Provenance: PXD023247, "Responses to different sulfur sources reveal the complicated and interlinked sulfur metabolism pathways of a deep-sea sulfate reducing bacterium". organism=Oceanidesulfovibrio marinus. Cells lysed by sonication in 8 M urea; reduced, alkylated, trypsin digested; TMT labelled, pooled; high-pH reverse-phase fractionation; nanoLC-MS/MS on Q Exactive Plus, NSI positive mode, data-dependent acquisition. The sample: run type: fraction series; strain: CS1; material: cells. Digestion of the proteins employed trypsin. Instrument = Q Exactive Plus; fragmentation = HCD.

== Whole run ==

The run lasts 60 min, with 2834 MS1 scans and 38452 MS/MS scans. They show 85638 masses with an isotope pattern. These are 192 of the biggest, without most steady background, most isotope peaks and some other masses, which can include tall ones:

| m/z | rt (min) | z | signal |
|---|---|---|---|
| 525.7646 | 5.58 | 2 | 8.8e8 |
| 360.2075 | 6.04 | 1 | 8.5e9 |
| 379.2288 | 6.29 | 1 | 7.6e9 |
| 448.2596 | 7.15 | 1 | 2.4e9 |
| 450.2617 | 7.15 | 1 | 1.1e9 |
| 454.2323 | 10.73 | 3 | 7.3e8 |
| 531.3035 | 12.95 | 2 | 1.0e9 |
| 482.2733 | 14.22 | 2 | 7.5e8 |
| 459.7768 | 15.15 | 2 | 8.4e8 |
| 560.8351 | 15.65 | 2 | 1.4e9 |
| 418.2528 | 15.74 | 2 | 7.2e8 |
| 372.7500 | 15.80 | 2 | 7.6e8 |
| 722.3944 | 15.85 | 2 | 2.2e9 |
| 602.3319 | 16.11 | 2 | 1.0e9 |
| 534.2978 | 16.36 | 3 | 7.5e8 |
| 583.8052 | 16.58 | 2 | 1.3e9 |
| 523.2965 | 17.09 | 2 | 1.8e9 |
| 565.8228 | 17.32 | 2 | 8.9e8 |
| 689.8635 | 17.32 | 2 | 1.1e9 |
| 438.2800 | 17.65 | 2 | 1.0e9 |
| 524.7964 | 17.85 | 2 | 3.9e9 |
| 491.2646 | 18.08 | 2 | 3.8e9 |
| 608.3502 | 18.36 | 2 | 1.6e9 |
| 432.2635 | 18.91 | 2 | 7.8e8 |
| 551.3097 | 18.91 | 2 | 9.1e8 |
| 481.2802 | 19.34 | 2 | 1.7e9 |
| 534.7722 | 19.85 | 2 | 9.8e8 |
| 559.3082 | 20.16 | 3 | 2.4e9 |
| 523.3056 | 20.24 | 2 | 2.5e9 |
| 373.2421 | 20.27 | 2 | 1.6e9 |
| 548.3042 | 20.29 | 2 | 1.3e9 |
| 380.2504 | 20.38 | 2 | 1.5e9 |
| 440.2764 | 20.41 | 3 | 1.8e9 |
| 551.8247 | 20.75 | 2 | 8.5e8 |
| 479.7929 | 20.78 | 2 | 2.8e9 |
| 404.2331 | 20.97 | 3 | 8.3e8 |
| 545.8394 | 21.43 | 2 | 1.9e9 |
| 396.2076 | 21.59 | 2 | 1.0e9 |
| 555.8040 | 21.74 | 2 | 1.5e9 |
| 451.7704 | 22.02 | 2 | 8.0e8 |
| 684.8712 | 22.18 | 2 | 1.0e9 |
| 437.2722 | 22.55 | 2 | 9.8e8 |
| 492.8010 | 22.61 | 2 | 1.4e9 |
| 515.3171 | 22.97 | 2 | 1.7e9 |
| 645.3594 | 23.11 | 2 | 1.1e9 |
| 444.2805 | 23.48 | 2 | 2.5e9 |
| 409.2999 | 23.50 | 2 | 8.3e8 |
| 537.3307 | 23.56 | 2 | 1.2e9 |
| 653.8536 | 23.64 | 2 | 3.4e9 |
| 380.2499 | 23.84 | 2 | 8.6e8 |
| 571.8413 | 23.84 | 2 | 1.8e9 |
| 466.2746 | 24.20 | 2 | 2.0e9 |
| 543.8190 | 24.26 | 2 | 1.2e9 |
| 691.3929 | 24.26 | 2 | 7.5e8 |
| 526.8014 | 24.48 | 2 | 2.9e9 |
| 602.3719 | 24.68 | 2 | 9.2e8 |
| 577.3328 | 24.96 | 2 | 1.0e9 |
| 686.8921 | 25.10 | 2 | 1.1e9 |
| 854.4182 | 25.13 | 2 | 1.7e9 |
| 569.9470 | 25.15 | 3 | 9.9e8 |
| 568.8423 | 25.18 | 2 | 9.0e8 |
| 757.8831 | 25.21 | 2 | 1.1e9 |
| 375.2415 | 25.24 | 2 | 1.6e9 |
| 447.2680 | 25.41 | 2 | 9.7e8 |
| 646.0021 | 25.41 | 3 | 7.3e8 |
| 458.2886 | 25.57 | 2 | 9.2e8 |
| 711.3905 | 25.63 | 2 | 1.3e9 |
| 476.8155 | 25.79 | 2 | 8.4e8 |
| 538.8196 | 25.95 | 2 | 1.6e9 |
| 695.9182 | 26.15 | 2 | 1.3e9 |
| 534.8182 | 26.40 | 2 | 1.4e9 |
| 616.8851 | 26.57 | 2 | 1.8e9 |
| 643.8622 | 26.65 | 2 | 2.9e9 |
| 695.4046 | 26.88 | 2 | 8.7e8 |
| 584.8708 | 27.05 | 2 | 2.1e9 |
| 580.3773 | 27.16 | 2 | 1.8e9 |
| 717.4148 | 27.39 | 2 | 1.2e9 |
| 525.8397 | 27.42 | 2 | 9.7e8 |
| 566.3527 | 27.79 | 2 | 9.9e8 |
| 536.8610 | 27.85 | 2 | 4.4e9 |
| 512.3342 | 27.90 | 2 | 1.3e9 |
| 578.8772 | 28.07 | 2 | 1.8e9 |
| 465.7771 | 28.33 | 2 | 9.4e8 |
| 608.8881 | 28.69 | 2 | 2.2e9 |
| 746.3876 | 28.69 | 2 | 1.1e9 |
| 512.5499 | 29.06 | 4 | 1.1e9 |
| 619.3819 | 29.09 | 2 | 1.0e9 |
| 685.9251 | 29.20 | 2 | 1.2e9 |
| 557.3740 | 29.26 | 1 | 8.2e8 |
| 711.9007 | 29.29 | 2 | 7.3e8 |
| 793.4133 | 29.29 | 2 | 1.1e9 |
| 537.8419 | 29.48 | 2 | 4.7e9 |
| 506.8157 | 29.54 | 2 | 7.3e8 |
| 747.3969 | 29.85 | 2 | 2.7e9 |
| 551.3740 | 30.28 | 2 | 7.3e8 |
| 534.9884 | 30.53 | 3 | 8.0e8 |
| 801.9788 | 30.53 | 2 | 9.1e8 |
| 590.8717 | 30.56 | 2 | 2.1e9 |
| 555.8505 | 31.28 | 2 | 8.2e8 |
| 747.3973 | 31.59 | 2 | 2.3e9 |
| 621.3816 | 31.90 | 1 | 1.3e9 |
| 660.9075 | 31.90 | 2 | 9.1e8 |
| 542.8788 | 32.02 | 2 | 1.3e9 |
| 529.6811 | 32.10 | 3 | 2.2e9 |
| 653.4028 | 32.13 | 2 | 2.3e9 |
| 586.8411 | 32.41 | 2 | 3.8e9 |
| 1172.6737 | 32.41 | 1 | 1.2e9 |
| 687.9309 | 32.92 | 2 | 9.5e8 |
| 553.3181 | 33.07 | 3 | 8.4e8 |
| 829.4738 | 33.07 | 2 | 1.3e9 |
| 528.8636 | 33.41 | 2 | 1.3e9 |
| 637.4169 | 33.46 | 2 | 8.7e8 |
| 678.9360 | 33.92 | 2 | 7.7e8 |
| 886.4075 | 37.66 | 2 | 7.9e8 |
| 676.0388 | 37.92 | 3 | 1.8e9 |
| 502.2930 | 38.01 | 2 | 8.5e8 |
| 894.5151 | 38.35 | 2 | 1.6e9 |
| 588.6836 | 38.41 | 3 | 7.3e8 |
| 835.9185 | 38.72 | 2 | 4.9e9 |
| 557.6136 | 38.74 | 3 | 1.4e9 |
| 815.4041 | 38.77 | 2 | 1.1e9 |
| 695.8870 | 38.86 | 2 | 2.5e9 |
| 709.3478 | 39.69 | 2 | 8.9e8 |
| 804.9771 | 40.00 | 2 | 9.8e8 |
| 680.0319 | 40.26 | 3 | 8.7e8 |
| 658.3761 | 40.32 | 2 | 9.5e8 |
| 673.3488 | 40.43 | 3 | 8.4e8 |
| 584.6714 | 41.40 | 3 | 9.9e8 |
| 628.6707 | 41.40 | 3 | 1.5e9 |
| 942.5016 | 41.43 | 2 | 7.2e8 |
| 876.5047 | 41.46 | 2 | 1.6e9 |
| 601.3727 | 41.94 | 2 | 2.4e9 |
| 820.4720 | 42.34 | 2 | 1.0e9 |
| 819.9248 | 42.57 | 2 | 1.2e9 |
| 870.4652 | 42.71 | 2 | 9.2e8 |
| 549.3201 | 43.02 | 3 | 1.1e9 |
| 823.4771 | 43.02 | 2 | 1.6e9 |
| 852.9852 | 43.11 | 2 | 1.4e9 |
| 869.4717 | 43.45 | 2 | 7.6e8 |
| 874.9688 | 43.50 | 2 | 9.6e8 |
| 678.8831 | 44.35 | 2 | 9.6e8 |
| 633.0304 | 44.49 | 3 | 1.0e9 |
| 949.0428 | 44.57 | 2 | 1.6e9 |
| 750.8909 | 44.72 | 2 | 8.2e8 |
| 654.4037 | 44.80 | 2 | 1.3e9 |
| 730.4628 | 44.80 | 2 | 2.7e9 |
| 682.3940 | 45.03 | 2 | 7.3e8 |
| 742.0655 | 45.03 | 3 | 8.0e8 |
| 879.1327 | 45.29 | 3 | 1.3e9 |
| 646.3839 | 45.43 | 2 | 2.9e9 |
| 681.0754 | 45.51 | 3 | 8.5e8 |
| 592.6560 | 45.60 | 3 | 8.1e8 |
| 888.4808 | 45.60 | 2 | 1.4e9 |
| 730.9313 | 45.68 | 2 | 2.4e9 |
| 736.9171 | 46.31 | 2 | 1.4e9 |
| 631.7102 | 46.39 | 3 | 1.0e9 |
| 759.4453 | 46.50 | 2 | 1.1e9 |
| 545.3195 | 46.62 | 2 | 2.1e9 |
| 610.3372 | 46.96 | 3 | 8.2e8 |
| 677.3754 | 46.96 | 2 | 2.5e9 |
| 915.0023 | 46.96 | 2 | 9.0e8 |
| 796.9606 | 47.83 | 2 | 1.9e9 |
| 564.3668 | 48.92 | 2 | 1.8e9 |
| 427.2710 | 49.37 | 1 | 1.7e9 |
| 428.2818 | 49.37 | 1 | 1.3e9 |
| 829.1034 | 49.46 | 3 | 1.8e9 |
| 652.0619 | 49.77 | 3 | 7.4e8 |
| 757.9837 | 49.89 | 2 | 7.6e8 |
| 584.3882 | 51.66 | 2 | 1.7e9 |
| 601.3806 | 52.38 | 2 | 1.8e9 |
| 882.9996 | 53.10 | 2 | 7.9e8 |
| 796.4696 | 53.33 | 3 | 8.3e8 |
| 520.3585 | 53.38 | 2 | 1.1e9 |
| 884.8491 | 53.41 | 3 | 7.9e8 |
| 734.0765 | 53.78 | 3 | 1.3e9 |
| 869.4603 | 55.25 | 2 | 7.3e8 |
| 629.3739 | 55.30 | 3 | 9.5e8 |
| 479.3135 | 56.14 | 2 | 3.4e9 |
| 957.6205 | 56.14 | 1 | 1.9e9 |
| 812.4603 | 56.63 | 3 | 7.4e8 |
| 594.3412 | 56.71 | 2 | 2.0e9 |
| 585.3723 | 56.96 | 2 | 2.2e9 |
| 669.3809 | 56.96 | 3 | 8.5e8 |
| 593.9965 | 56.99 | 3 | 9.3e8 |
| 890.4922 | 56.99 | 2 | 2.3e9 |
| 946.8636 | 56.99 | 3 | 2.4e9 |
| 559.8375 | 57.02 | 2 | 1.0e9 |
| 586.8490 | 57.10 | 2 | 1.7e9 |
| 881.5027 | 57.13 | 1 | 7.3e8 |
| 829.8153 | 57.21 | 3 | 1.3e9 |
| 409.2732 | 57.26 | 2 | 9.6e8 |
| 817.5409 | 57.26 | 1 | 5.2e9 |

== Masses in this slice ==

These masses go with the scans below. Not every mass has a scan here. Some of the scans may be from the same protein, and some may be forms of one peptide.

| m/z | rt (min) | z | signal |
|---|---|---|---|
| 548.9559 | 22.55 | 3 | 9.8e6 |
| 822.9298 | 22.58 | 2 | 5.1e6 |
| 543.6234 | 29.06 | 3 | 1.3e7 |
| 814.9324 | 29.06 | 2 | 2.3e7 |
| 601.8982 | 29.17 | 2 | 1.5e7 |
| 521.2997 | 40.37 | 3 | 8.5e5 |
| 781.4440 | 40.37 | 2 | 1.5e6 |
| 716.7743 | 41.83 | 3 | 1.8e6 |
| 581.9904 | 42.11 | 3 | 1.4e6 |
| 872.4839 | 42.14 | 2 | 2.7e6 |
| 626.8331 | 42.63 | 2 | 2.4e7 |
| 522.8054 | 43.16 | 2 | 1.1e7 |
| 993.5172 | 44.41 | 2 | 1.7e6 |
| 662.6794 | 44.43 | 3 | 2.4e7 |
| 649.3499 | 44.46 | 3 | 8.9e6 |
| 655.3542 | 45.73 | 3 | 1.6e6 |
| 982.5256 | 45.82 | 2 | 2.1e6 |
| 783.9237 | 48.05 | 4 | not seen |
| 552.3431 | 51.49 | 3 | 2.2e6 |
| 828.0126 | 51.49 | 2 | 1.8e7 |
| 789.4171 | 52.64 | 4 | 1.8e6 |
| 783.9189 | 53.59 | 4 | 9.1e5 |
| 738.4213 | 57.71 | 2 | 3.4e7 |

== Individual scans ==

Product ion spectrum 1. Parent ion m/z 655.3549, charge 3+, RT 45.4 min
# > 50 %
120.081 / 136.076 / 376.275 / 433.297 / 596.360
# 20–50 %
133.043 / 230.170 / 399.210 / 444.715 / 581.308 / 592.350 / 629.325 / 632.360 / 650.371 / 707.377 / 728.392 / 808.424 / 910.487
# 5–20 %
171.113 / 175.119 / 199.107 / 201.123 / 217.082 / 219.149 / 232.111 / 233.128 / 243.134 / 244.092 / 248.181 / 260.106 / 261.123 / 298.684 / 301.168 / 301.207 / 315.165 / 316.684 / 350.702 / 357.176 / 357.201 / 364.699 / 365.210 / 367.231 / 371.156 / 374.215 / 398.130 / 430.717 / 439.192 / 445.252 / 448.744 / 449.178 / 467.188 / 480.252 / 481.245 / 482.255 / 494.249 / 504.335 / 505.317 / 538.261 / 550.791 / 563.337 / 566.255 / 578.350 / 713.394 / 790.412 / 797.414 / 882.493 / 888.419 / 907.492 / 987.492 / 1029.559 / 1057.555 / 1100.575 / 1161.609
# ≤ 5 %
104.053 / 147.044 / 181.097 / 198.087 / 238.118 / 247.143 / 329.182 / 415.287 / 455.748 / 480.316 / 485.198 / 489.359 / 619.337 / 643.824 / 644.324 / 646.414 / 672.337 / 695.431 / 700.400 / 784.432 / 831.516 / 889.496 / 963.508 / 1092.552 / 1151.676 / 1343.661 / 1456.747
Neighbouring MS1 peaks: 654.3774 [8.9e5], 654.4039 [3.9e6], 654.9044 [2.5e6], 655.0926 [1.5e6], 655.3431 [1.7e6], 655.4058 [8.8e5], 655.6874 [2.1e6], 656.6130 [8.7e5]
Assignments: {"y1 +K(tmt)": 376.28, "y2 +E": 505.32, "y3 +S": 592.35, "y4 +D": 707.38, "y5 +T": 808.42, "y6 +V": 907.49, "b3 +(tmt)-GYL": 563.34, "b4 +S": 650.37, "b6 +PY": 910.49, "b7 +F": 1057.56, "y5-18": 790.41, "b4-18": 632.36, "a6": 882.49, "a7": 1029.56, "immonium F": 120.08, "immonium Y": 136.08, "tag ion": 230.17}
Peptide call: (tmt)-GYLSPYFVTDSEK(tmt) 99%
Source protein: Chaperonin GroEL (groL, A0A6P1ZMB9)

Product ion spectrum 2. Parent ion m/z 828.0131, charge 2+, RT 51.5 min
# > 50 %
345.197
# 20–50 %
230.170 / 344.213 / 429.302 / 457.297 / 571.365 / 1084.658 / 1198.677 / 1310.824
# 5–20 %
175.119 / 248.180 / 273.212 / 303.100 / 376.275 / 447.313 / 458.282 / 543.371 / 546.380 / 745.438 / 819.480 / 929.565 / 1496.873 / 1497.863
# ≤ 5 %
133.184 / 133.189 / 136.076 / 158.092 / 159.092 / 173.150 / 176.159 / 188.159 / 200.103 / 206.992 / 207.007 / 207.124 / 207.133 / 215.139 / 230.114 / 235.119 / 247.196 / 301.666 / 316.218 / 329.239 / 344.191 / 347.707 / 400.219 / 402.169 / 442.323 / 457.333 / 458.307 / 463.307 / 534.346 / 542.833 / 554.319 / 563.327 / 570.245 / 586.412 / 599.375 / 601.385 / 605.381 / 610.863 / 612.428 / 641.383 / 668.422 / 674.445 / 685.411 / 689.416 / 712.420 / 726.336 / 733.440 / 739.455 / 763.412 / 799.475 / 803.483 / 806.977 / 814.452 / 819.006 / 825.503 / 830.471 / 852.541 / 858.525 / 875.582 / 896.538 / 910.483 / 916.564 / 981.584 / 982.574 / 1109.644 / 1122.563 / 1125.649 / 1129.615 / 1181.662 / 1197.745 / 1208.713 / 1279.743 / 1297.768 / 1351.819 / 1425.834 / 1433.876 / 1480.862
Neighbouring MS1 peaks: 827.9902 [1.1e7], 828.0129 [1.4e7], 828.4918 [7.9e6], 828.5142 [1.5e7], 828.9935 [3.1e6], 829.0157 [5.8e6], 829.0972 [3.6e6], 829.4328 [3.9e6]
Assignments: {"y1 +K(tmt)": 376.28, "y2 +A": 447.31, "y3 +V": 546.38, "y4 +Q": 674.45, "y5 +E": 803.48, "y6 +L": 916.56, "y8 +PA": 1084.66, "y8^2+": 542.83, "y9 +L": 1197.75, "y9^2+": 599.38, "y10 +L": 1310.82, "b1 +(tmt)-D": 345.20, "b2 +L": 458.28, "b3 +L": 571.37, "b4 +P": 668.42, "b5 +A": 739.46, "b6 +L": 852.54, "b7 +E": 981.58, "b8 +Q": 1109.64, "b9 +V": 1208.71, "b10 +A": 1279.74, "y2-18": 429.30, "a3": 543.37, "parent-18^2+": 819.01, "tag ion": 230.17}
Peptide call: (tmt)-DLLPALEQVAK(tmt) 99%
Source protein: Chaperonin GroEL (groL, A0A6P1ZMB9)
Probable second peptide in the scan: (tmt)-NIPSAIAQTLLER/2 at m/z 827.99, with y1 175.12, b2 457.30, b4 641.38, b5 712.42, b6 825.50, y7 830.47, b7 896.54, b9 1125.65, y11 1198.68, b11 1351.82, b12 1480.86

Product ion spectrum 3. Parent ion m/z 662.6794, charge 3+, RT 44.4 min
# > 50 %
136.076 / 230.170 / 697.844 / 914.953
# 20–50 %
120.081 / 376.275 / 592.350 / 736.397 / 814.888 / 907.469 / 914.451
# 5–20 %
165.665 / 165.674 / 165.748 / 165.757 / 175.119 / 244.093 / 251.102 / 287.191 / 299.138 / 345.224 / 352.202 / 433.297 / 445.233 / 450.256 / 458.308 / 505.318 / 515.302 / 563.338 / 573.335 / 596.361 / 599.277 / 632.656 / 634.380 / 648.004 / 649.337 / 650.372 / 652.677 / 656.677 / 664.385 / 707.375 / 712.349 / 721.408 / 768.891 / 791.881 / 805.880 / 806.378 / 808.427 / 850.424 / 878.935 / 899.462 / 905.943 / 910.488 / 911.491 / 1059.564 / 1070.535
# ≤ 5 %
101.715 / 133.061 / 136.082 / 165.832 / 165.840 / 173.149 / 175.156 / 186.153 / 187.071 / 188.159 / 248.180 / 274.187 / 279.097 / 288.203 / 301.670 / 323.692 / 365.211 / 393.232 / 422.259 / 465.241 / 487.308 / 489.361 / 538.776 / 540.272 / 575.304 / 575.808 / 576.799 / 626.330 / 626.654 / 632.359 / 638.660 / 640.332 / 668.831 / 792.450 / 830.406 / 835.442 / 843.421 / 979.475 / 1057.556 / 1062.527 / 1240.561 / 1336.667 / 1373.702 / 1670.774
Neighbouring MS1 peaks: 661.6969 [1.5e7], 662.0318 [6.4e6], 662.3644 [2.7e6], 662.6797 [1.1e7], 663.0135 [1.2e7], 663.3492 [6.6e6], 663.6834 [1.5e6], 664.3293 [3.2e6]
Relative to scan 1, this peptide measures about 21.97 Da heavier. Shared peaks include scan 1's b3, b4, b6, b7, y1, y2 and y3. Shifted by that mass: that scan's y5 to 830.41.
Assignments: {"y1 +K(tmt)": 376.28, "y2 +E": 505.32, "y3 +S": 592.35, "y5 +TD(na)": 830.41, "y6^2+ +V": 465.24, "y7^2+ +F": 538.78, "y9 +PY": 1336.67, "y9^2+": 668.83, "y10^2+ +S": 712.35, "y11^2+ +L": 768.89, "y12^2+ +Y": 850.42, "b1 +(tmt)-G": 287.19, "b2 +Y": 450.26, "b3 +L": 563.34, "b4 +S": 650.37, "b6 +PY": 910.49, "b7 +F": 1057.56, "y2-18": 487.31, "b4-18": 632.36, "a2": 422.26, "parent-18^3+": 656.68, "immonium F": 120.08, "immonium Y": 136.08, "tag ion": 230.17, "b6 M+1": 911.49}
Peptide call: (tmt)-GYLSPYFVTDSEK(tmt), carrying a sodium ion in place of a proton (+21.982 Da) at an undetermined site 90%
Source protein: Chaperonin GroEL (groL, A0A6P1ZMB9)

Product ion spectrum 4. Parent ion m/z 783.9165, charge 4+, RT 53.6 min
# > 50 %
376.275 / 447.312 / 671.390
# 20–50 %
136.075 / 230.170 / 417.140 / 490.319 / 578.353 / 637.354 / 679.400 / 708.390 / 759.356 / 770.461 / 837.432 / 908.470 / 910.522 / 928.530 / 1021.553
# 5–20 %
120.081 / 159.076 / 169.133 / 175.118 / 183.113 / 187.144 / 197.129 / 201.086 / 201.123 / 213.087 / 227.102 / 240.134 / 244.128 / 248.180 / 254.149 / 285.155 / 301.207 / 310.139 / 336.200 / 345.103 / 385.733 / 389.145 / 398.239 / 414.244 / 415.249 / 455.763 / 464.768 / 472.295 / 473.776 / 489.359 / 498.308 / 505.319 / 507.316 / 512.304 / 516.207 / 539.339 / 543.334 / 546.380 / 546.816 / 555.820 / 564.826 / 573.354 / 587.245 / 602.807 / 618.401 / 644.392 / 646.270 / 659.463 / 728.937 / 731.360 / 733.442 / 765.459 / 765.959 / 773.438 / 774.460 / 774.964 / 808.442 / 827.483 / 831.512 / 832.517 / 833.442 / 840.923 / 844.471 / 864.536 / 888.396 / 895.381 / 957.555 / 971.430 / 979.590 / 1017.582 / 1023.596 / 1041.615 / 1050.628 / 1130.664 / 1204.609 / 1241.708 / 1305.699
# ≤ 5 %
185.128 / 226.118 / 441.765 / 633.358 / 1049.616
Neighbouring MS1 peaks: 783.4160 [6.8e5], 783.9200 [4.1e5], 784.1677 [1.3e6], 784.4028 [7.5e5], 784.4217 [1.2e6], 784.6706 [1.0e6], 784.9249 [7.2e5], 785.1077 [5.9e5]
Assignments: {"y1 +K(tmt)": 376.28, "y2 +N": 490.32, "y3 +M(ox)": 637.35, "y4 +A": 708.39, "y5 +E": 837.43, "y6 +A": 908.47, "y7 +I": 1021.55, "y10 +GNI": 1305.70, "b2 +(tmt)-EI": 472.30, "b3 +A": 543.33, "b4 +Q": 671.39, "b5 +V": 770.46, "b6 +G": 827.48, "b7 +T": 928.53, "b8 +I": 1041.62, "y3-64": 573.35, "y4-64": 644.39, "y5-64": 773.44, "y6-64": 844.47, "y7-64": 957.56, "y10-64": 1241.71, "b7-18": 910.52, "b8-18": 1023.60, "int QVG": 285.16, "int IGNI": 398.24, "tag ion": 230.17}
Peptide call: (tmt)-EIAQVGTISANNDATIGNIIAEAM(ox)NK(tmt) 90%
Source protein: Chaperonin GroEL (groL, A0A6P1ZMB9)

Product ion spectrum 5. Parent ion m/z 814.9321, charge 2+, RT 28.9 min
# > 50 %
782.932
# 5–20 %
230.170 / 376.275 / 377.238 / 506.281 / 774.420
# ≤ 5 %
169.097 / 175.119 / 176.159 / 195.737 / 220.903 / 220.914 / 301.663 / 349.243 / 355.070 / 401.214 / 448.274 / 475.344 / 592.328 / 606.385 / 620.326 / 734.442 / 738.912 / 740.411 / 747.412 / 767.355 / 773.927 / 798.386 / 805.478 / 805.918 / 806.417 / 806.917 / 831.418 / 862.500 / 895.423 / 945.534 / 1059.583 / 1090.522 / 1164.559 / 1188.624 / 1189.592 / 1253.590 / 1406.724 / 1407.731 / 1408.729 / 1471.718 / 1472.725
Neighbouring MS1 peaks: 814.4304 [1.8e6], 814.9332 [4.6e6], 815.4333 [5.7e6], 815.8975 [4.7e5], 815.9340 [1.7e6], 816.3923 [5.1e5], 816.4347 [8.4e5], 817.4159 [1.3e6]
Assignments: {"y1 +K(tmt)": 376.28, "y2 +V": 475.34, "y3 +M": 606.39, "y4 +Q": 734.44, "y5 +A": 805.48, "y6 +G": 862.50, "b1 +(tmt)-F": 377.24, "b2 +E": 506.28, "b3 +N": 620.33, "b4 +M(ox)": 767.36, "b6 +GA": 895.42, "b9 +QMV": 1253.59, "y7-64": 945.53, "y8-64": 1059.58, "y9-64": 1188.62, "b6-64": 831.42, "b8-64": 1090.52, "b9-64": 1189.59, "a1": 349.24, "a3": 592.33, "parent-64^2+": 782.93, "parent-18^2+": 805.92, "parent-17^2+": 806.42, "tag ion": 230.17, "parent-17^2+ M+1": 806.92}
Peptide call: (tmt)-FENM(ox)GAQMVK(tmt) 99%
Source protein: Chaperonin GroEL (groL, A0A6P1ZMB9)

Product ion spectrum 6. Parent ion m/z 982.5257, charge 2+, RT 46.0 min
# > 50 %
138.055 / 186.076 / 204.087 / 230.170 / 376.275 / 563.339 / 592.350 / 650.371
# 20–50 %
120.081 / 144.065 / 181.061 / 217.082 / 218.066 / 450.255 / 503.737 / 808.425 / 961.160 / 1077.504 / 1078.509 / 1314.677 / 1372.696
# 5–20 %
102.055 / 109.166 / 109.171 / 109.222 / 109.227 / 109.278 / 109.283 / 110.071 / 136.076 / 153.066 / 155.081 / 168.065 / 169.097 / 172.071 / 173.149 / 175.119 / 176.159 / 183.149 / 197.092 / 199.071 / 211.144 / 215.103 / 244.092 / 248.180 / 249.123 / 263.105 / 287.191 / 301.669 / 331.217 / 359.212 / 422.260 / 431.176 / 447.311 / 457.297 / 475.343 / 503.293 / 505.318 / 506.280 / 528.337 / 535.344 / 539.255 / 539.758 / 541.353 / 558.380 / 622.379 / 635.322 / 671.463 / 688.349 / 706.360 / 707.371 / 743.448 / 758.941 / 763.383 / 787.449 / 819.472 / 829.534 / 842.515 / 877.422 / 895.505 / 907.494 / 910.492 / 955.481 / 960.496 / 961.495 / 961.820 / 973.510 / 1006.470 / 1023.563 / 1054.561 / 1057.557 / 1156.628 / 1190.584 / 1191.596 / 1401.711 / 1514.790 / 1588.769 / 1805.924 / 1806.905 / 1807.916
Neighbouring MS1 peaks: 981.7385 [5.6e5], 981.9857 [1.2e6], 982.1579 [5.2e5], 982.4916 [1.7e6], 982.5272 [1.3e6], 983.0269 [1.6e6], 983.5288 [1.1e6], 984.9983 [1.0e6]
Same neutral mass as scan 1, in a different charge state. The peaks in common include that scan's b6, b7, y1, y2, y3, y4, y5 and y6.
Assignments: {"y1 +K(tmt)": 376.28, "y2 +E": 505.32, "y3 +S": 592.35, "y4 +D": 707.37, "y5 +T": 808.43, "y6 +V": 907.49, "y7 +F": 1054.56, "y9 +PY": 1314.68, "y10 +S": 1401.71, "y11 +L": 1514.79, "b1 +(tmt)-G": 287.19, "b2 +Y": 450.26, "b3 +L": 563.34, "b4 +S": 650.37, "b6 +PY": 910.49, "b7 +F": 1057.56, "b8 +V": 1156.63, "b10 +TD": 1372.70, "b12 +SE": 1588.77, "a2": 422.26, "a3": 535.34, "a4": 622.38, "parent-18^2+": 973.51, "immonium E": 102.06, "immonium F": 120.08, "immonium Y": 136.08, "tag ion": 230.17}
Peptide call: (tmt)-GYLSPYFVTDSEK(tmt) 99%
Source protein: Chaperonin GroEL (groL, A0A6P1ZMB9)

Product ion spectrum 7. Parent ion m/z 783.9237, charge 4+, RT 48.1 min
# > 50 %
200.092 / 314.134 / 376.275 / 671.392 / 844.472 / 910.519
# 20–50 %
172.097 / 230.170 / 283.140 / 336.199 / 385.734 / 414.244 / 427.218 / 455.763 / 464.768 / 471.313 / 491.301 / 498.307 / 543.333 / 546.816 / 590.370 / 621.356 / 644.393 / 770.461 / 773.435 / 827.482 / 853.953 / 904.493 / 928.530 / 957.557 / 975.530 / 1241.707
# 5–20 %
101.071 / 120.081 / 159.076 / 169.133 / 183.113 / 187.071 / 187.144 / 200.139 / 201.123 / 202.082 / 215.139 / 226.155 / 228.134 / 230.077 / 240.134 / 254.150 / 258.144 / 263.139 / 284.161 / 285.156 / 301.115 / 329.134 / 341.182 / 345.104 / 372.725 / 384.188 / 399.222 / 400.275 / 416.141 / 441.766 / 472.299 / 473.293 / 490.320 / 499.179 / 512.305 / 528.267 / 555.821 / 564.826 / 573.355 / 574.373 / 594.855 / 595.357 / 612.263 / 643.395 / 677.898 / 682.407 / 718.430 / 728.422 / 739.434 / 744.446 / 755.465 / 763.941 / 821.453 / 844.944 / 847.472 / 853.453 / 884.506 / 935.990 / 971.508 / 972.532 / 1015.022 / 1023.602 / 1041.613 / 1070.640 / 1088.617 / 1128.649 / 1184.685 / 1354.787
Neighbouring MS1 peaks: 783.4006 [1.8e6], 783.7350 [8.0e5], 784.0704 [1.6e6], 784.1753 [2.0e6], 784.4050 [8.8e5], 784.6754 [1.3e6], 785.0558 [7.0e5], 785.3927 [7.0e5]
Same precursor as scan 4, but 6 min earlier. The peaks in common include that scan's b3, b4, b5, b6, b7, b8, y1 and y2.
Assignments: {"y1 +K(tmt)": 376.28, "y2 +N": 490.32, "y14^2+": 853.45, "b2 +(tmt)-EI": 472.30, "b3 +A": 543.33, "b4 +Q": 671.39, "b5 +V": 770.46, "b6 +G": 827.48, "b7 +T": 928.53, "b8 +I": 1041.61, "b9 +S": 1128.65, "y2-17": 473.29, "y3-64": 573.36, "y4-64": 644.39, "y5-64": 773.44, "y6-64": 844.47, "y7-64": 957.56, "y8-64": 1070.64, "y9-64": 1184.69, "y10-64": 1241.71, "y11-64": 1354.79, "y14-64^2+": 821.45, "y14-17^2+": 844.94, "b7-18": 910.52, "b8-18": 1023.60, "a4": 643.40, "int VGT-18": 240.13, "int VGT": 258.14, "int QVG": 285.16, "int NDA": 301.12, "immonium Q": 101.07, "tag ion": 230.17, "y14^2+ M+1": 853.95}
Peptide call: (tmt)-EIAQVGTISANNDATIGNIIAEAM(ox)NK(tmt) 90%
Source protein: Chaperonin GroEL (groL, A0A6P1ZMB9)

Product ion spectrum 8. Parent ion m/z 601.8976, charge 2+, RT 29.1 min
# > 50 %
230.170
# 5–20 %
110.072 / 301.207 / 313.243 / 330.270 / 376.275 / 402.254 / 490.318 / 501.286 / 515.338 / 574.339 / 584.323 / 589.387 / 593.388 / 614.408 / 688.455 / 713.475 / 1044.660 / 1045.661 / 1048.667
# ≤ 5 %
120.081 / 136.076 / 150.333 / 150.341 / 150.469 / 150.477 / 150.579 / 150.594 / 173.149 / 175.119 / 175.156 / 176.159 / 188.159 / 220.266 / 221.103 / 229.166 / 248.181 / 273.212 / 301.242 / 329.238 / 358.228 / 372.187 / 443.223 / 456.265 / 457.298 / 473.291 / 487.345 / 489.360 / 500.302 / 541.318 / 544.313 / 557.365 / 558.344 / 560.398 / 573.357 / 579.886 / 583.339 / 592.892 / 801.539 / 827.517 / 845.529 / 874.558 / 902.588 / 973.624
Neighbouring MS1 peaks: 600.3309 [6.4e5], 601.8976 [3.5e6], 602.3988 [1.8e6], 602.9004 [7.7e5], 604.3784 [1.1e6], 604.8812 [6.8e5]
Assignments: {"y1 +K(tmt)": 376.28, "y2 +N": 490.32, "y3 +V": 589.39, "y4 +V": 688.46, "y5 +L": 801.54, "y6 +T": 902.59, "b1 +(tmt)-A": 301.21, "b2 +T": 402.25, "b3 +L": 515.34, "b4 +V": 614.41, "b5 +V": 713.48, "b6 +N": 827.52, "y2-17": 473.29, "a1": 273.21, "a3": 487.35, "parent-18^2+": 592.89, "parent-17^2+": 593.39, "tag ion": 230.17}
Peptide call: (tmt)-ATLVVNK(tmt) 99%
Source protein: Chaperonin GroEL (groL, A0A6P1ZMB9)

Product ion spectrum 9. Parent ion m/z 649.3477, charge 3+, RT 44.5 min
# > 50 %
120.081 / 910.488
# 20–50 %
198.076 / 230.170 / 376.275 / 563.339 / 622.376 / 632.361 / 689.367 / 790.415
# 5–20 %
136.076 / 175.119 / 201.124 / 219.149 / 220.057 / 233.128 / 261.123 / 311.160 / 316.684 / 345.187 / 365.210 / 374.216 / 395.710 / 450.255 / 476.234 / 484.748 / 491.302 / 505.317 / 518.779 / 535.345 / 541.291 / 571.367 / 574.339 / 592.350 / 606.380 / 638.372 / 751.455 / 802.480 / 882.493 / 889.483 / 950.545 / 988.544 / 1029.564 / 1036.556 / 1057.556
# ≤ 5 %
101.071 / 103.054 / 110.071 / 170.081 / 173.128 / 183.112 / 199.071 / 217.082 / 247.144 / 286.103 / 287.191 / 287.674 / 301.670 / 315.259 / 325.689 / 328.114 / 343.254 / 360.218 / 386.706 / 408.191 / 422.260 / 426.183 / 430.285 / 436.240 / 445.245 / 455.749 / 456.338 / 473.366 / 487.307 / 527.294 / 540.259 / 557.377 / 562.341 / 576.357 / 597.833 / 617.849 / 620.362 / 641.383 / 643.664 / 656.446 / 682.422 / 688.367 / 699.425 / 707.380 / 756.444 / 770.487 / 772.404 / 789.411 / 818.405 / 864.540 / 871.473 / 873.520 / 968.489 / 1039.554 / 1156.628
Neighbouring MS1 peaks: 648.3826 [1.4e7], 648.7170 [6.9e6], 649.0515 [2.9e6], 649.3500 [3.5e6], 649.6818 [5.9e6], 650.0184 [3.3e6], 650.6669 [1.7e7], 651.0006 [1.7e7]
Assignments: -
Peptide call: none found

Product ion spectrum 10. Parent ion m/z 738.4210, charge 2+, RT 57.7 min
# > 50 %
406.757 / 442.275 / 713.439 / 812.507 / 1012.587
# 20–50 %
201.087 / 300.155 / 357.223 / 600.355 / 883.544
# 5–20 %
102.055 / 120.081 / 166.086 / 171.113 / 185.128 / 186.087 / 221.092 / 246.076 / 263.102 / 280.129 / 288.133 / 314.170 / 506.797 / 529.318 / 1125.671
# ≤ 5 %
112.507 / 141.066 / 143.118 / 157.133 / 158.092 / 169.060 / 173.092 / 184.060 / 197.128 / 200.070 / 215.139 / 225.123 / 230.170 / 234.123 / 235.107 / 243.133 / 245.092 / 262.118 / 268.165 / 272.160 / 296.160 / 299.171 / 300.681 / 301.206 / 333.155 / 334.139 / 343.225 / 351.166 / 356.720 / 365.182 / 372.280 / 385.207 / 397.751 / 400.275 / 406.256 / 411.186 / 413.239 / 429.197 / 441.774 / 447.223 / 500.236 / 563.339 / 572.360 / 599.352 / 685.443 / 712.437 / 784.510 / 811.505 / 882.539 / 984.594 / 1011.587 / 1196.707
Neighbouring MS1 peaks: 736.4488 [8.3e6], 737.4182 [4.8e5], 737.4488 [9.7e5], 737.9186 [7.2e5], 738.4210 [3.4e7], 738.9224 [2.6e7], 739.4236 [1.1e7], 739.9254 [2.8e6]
Assignments: {"y1 +F": 166.09, "y2 +N": 280.13, "y3 +A": 351.17, "b1 +(tmt)-A": 301.21, "b2 +V": 400.28, "b3 +E": 529.32, "b4 +A": 600.36, "b5 +I": 713.44, "b6 +V": 812.51, "b7 +A": 883.54, "b8 +E": 1012.59, "b9 +L": 1125.67, "b10 +A": 1196.71, "y2-18": 262.12, "y2-17": 263.10, "y3-18": 333.16, "y3-17": 334.14, "y4-17": 447.22, "a2": 372.28, "a4": 572.36, "a5": 685.44, "a6": 784.51, "a8": 984.59, "int VA-28": 143.12, "int AI-28": 157.13, "int AN-28": 158.09, "int VA": 171.11, "int EA-28": 173.09, "int AI": 185.13, "int AN": 186.09, "int EA": 201.09, "int EL-28": 215.14, "int EL-18": 225.12, "int EL": 243.13, "int EAI-18": 296.16, "int LAN": 299.17, "int VEA": 300.16, "int EAI": 314.17, "int AELA": 385.21, "int VEAI": 413.24, "immonium E": 102.06, "immonium F": 120.08, "tag ion": 230.17}
Peptide call: (tmt)-AVEAIVAELANF 99%
Source protein: Chaperonin GroEL (groL, A0A6P1ZMB9)

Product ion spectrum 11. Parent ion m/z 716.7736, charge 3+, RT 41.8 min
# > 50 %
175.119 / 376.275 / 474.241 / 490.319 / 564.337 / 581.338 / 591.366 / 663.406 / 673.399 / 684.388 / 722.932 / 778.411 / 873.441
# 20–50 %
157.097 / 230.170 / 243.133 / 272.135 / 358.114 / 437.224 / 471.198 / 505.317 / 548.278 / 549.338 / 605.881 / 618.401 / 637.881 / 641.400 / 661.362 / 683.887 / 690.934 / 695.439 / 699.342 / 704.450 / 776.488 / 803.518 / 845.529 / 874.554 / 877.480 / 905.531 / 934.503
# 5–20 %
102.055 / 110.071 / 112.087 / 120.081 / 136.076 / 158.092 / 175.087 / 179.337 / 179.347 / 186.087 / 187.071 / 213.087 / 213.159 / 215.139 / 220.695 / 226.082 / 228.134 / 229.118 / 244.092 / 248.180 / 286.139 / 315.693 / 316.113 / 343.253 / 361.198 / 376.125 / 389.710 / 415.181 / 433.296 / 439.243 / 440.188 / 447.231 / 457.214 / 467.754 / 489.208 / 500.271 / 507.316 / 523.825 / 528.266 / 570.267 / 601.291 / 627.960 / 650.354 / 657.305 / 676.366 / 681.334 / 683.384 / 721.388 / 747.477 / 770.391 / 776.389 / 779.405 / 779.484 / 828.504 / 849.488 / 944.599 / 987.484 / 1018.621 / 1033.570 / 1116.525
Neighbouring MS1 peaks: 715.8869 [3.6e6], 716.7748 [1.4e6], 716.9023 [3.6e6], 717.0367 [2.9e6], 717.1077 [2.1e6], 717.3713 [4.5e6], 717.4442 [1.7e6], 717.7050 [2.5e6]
Assignments: {"y1 +K(tmt)": 376.28, "y2 +G": 433.30, "y3 +G": 490.32, "y4 +T": 591.37, "y5 +L": 704.45, "y6 +V": 803.52, "y7 +A": 874.55, "b5^2+": 523.83, "b6^2+ +D": 581.34, "b7^2+ +I": 637.88, "b8^2+ +A": 673.40, "b9^2+ +V": 722.93, "y11-18^2+": 663.41, "parent-64^3+": 695.44, "tag ion": 230.17}
Peptide call: (tmt)-K(tmt)AM(ox)LQDIAVLTGGK(tmt) 99%
Source protein: Chaperonin GroEL (groL, A0A6P1ZMB9)
Probable second peptide in the scan: (tmt)-LFC(cam)AGVGVENPDITNASR/3 at m/z 717.04, with y1 175.12, y4 447.23, y5 548.28, b3 650.35, y6 661.36, b4 721.39, y7 776.39, b5 778.41, y8 873.44, b6 877.48, b7 934.50, y9 987.48, b8 1033.57, y10 1116.53

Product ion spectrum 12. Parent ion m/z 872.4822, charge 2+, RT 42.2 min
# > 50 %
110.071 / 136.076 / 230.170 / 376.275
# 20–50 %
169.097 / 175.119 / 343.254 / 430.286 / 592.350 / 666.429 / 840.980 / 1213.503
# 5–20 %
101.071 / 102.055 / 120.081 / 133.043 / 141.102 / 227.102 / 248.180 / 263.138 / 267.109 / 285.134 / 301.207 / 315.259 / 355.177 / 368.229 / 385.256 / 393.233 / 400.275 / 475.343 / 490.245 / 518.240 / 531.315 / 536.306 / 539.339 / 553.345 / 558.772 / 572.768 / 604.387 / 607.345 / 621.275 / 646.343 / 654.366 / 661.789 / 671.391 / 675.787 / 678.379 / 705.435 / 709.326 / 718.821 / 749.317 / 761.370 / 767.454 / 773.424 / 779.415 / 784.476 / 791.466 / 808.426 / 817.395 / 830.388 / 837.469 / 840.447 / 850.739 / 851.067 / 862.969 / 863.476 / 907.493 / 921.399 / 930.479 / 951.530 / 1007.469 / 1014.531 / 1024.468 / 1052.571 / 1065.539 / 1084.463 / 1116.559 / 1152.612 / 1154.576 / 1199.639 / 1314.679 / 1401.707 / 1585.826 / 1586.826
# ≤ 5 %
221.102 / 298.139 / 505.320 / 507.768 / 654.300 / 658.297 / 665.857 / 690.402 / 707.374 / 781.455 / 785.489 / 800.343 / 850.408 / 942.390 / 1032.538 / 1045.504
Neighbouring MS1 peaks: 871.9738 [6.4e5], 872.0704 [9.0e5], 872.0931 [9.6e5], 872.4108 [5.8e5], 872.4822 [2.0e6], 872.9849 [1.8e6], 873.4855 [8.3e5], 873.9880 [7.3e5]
Against scan 6, this peptide measures about 220.09 Da lighter. The peaks in common include that scan's y1, y2, y3, y4, y5, y6, y9 and y10. Moved by the same mass: scan 6's b3 to 343.25 (b1 here), b4 to 430.29 (b2 here), b6 to 690.40 (b4 here), b7 to 837.47 (b5 here), b10 to 1152.61 (b8 here).
Assignments: {"y1 +K(tmt)": 376.28, "y2 +E": 505.32, "y3 +S": 592.35, "y4 +D": 707.37, "y5 +T": 808.43, "y6 +V": 907.49, "y9 +PYF": 1314.68, "y10 +S": 1401.71, "b1 +(tmt)-L": 343.25, "b2 +S": 430.29, "b4 +PY": 690.40, "b5 +F": 837.47, "b8 +VTD": 1152.61, "a1": 315.26, "parent-18^2+": 863.48, "immonium E": 102.06, "immonium F": 120.08, "immonium Y": 136.08, "tag ion": 230.17}
Peptide call: (tmt)-LSPYFVTDSEK(tmt) 99%
Source protein: Chaperonin GroEL (groL, A0A6P1ZMB9)

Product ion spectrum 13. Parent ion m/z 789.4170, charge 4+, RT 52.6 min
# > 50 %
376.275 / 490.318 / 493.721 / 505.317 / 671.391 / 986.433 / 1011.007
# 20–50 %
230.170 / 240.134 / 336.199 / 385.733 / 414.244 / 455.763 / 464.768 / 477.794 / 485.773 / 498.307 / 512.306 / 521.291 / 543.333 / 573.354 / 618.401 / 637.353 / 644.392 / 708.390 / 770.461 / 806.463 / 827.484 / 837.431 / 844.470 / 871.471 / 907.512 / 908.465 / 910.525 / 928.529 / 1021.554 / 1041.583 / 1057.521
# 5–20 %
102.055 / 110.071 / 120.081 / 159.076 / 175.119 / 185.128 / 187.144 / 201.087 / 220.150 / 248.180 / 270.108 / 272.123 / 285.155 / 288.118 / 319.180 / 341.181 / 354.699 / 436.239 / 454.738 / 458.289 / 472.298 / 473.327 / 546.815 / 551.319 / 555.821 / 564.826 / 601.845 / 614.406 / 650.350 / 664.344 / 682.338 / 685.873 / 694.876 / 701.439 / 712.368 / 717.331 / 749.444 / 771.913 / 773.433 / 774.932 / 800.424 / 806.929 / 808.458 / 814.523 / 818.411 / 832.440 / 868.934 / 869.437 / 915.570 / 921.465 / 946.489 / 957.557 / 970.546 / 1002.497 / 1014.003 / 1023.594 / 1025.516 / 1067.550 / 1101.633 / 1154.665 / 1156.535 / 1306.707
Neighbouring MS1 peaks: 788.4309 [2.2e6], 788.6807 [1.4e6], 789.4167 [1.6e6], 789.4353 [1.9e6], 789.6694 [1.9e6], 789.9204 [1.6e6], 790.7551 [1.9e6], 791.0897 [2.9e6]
Assignments: -
Peptide call: unknown

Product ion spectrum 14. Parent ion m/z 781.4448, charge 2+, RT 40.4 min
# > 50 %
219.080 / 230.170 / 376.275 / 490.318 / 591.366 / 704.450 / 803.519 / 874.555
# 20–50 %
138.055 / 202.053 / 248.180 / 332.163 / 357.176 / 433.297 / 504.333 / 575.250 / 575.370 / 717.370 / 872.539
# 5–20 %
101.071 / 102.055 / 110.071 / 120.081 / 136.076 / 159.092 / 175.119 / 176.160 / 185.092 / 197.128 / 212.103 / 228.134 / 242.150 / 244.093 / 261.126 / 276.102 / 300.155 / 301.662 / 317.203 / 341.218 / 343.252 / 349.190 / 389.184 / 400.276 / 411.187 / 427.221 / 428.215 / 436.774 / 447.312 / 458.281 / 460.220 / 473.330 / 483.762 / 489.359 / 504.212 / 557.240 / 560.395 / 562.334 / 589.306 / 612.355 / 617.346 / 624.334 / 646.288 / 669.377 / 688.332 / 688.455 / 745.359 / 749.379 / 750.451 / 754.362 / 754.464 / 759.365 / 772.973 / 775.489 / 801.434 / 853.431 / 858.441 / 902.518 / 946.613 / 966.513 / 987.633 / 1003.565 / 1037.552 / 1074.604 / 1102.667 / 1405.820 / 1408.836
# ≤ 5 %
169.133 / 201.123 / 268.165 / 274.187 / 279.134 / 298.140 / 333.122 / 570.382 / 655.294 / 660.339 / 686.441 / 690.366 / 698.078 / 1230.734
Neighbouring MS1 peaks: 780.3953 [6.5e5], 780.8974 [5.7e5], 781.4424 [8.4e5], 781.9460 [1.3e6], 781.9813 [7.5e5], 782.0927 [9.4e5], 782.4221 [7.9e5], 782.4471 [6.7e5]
Relative to scan 11, the neutral mass is about 586.42 Da lighter. Shared peaks include scan 11's y1, y2, y3, y4, y5, y6 and y7.
Assignments: {"y1 +K(tmt)": 376.28, "y2 +G": 433.30, "y3 +G": 490.32, "y4 +T": 591.37, "y5 +L": 704.45, "y6 +V": 803.52, "y7 +A": 874.56, "y8 +I": 987.63, "y9 +D": 1102.67, "y10 +Q": 1230.73, "b2 +AM(ox)": 219.08, "b3 +L": 332.16, "b4 +Q": 460.22, "b5 +D": 575.25, "b6 +I": 688.33, "b7 +A": 759.37, "b8 +V": 858.44, "y5-18": 686.44, "b3-64": 268.17, "b5-18": 557.24, "b6-64": 624.33, "a6": 660.34, "int LQ": 242.15, "int QD": 244.09, "int M(ox)L": 261.13, "int DIA": 300.16, "int LQD": 357.18, "int M(ox)LQ": 389.18, "int QDIA": 428.22, "int M(ox)LQD": 504.21, "immonium Q": 101.07, "tag ion": 230.17}
Peptide call: AM(ox)LQDIAVLTGGK(tmt) 99%
Source protein: Chaperonin GroEL (groL, A0A6P1ZMB9)

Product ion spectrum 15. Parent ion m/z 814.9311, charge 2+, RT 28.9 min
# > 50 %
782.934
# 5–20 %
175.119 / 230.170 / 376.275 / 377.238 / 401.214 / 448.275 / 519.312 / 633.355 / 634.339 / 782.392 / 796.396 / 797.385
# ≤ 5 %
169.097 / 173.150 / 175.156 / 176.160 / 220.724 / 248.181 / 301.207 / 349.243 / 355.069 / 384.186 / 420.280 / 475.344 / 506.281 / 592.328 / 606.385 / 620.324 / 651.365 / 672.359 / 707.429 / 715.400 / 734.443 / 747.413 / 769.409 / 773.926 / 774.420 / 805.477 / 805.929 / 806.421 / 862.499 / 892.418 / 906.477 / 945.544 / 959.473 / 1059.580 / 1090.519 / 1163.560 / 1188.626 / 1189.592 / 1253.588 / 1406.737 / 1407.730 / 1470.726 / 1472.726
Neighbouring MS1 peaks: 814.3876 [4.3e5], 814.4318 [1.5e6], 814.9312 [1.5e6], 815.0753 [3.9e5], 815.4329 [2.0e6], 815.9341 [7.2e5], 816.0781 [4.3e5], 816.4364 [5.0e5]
The same precursor as scan 5 and at about the same time. Recurring here: that scan's b3, b9, y1, y2, y3, y4, y5 and y6.
Assignments: {"y1 +K(tmt)": 376.28, "y2 +V": 475.34, "y3 +M": 606.39, "y4 +Q": 734.44, "y5 +A": 805.48, "y6 +G": 862.50, "b1 +(tmt)-F": 377.24, "b2 +E": 506.28, "b3 +N": 620.32, "b9": 1253.59, "y7-64": 945.54, "y8-64": 1059.58, "y9-64": 1188.63, "b7-64": 959.47, "b8-64": 1090.52, "b9-64": 1189.59, "a1": 349.24, "a3": 592.33, "parent-64^2+": 782.93, "parent-18^2+": 805.93, "parent-17^2+": 806.42, "tag ion": 230.17}
Peptide call: (tmt)-FENM(ox)GAQMVK(tmt) 99%
Source protein: Chaperonin GroEL (groL, A0A6P1ZMB9)

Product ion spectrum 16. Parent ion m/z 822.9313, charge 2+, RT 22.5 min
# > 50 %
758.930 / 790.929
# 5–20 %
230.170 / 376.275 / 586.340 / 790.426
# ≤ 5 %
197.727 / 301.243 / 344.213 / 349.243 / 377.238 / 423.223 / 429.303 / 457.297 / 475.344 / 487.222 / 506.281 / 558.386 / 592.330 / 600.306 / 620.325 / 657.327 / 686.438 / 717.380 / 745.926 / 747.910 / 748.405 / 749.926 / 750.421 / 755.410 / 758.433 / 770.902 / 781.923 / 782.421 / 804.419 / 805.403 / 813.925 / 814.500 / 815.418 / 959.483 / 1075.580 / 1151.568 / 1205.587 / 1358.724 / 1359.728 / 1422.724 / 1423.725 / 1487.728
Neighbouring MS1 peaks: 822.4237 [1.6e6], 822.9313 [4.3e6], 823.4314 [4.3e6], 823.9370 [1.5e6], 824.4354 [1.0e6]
Relative to scan 5, this peptide measures about 16.00 Da heavier. Shared peaks include scan 5's b1, b2, b3, y1 and y2.
Assignments: {"y1 +K(tmt)": 376.28, "y2 +V": 475.34, "b1 +(tmt)-F": 377.24, "b2 +E": 506.28, "b3 +N": 620.33, "y4-64": 686.44, "y6-64": 814.50, "y8-64": 1075.58, "b7-64": 959.48, "b9-64": 1205.59, "a1": 349.24, "a3": 592.33, "parent-64^2+": 790.93, "parent-18^2+": 813.93, "tag ion": 230.17}
Peptide call: (tmt)-FENM(ox)GAQM(ox)VK(tmt) 90%
Source protein: Chaperonin GroEL (groL, A0A6P1ZMB9)

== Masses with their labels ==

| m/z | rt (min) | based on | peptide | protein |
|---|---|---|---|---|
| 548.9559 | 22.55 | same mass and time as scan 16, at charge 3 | (tmt)-FENM(ox)GAQM(ox)VK(tmt) | groL |
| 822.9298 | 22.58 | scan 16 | (tmt)-FENM(ox)GAQM(ox)VK(tmt) | groL |
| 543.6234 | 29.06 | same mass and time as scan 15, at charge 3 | (tmt)-FENM(ox)GAQMVK(tmt) | groL |
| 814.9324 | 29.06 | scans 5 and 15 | (tmt)-FENM(ox)GAQMVK(tmt) | groL |
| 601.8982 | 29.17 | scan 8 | (tmt)-ATLVVNK(tmt) | groL |
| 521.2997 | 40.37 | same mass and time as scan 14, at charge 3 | AM(ox)LQDIAVLTGGK(tmt) | groL |
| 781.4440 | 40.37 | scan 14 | AM(ox)LQDIAVLTGGK(tmt) | groL |
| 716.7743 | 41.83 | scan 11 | (tmt)-K(tmt)AM(ox)LQDIAVLTGGK(tmt) | groL |
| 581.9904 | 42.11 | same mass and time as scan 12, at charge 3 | (tmt)-LSPYFVTDSEK(tmt) | groL |
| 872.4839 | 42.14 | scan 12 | (tmt)-LSPYFVTDSEK(tmt) | groL |
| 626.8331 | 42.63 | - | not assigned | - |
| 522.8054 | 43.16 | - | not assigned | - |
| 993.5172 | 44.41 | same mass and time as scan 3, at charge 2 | (tmt)-GYLSPYFVTDSEK(tmt) + a sodium ion in place of a proton (+21.982 Da) (site open) | groL |
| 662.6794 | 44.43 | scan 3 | (tmt)-GYLSPYFVTDSEK(tmt), carrying a sodium ion in place of a proton (+21.982 Da) at an undetermined site | groL |
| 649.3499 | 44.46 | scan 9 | not assigned | - |
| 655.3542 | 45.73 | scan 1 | (tmt)-GYLSPYFVTDSEK(tmt) | groL |
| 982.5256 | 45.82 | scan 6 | (tmt)-GYLSPYFVTDSEK(tmt) | groL |
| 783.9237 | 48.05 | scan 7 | (tmt)-EIAQVGTISANNDATIGNIIAEAM(ox)NK(tmt) | groL |
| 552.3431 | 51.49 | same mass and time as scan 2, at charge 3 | (tmt)-DLLPALEQVAK(tmt) | groL |
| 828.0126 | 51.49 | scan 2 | (tmt)-DLLPALEQVAK(tmt) | groL |
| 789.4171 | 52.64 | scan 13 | not assigned | - |
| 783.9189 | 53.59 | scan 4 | (tmt)-EIAQVGTISANNDATIGNIIAEAM(ox)NK(tmt) | groL |
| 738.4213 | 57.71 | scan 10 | (tmt)-AVEAIVAELANF | groL |

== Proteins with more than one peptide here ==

- Scans 1, 2, 3, 4, 5, 6, 7, 8, 10, 11, 12, 14, 15 and 16: 9 peptides of Chaperonin GroEL (groL, A0A6P1ZMB9). These scans cover residues 65-74, 122-133, 142-167, 197-209, 231-241, 259-265 and 285-298 of its 548 residues.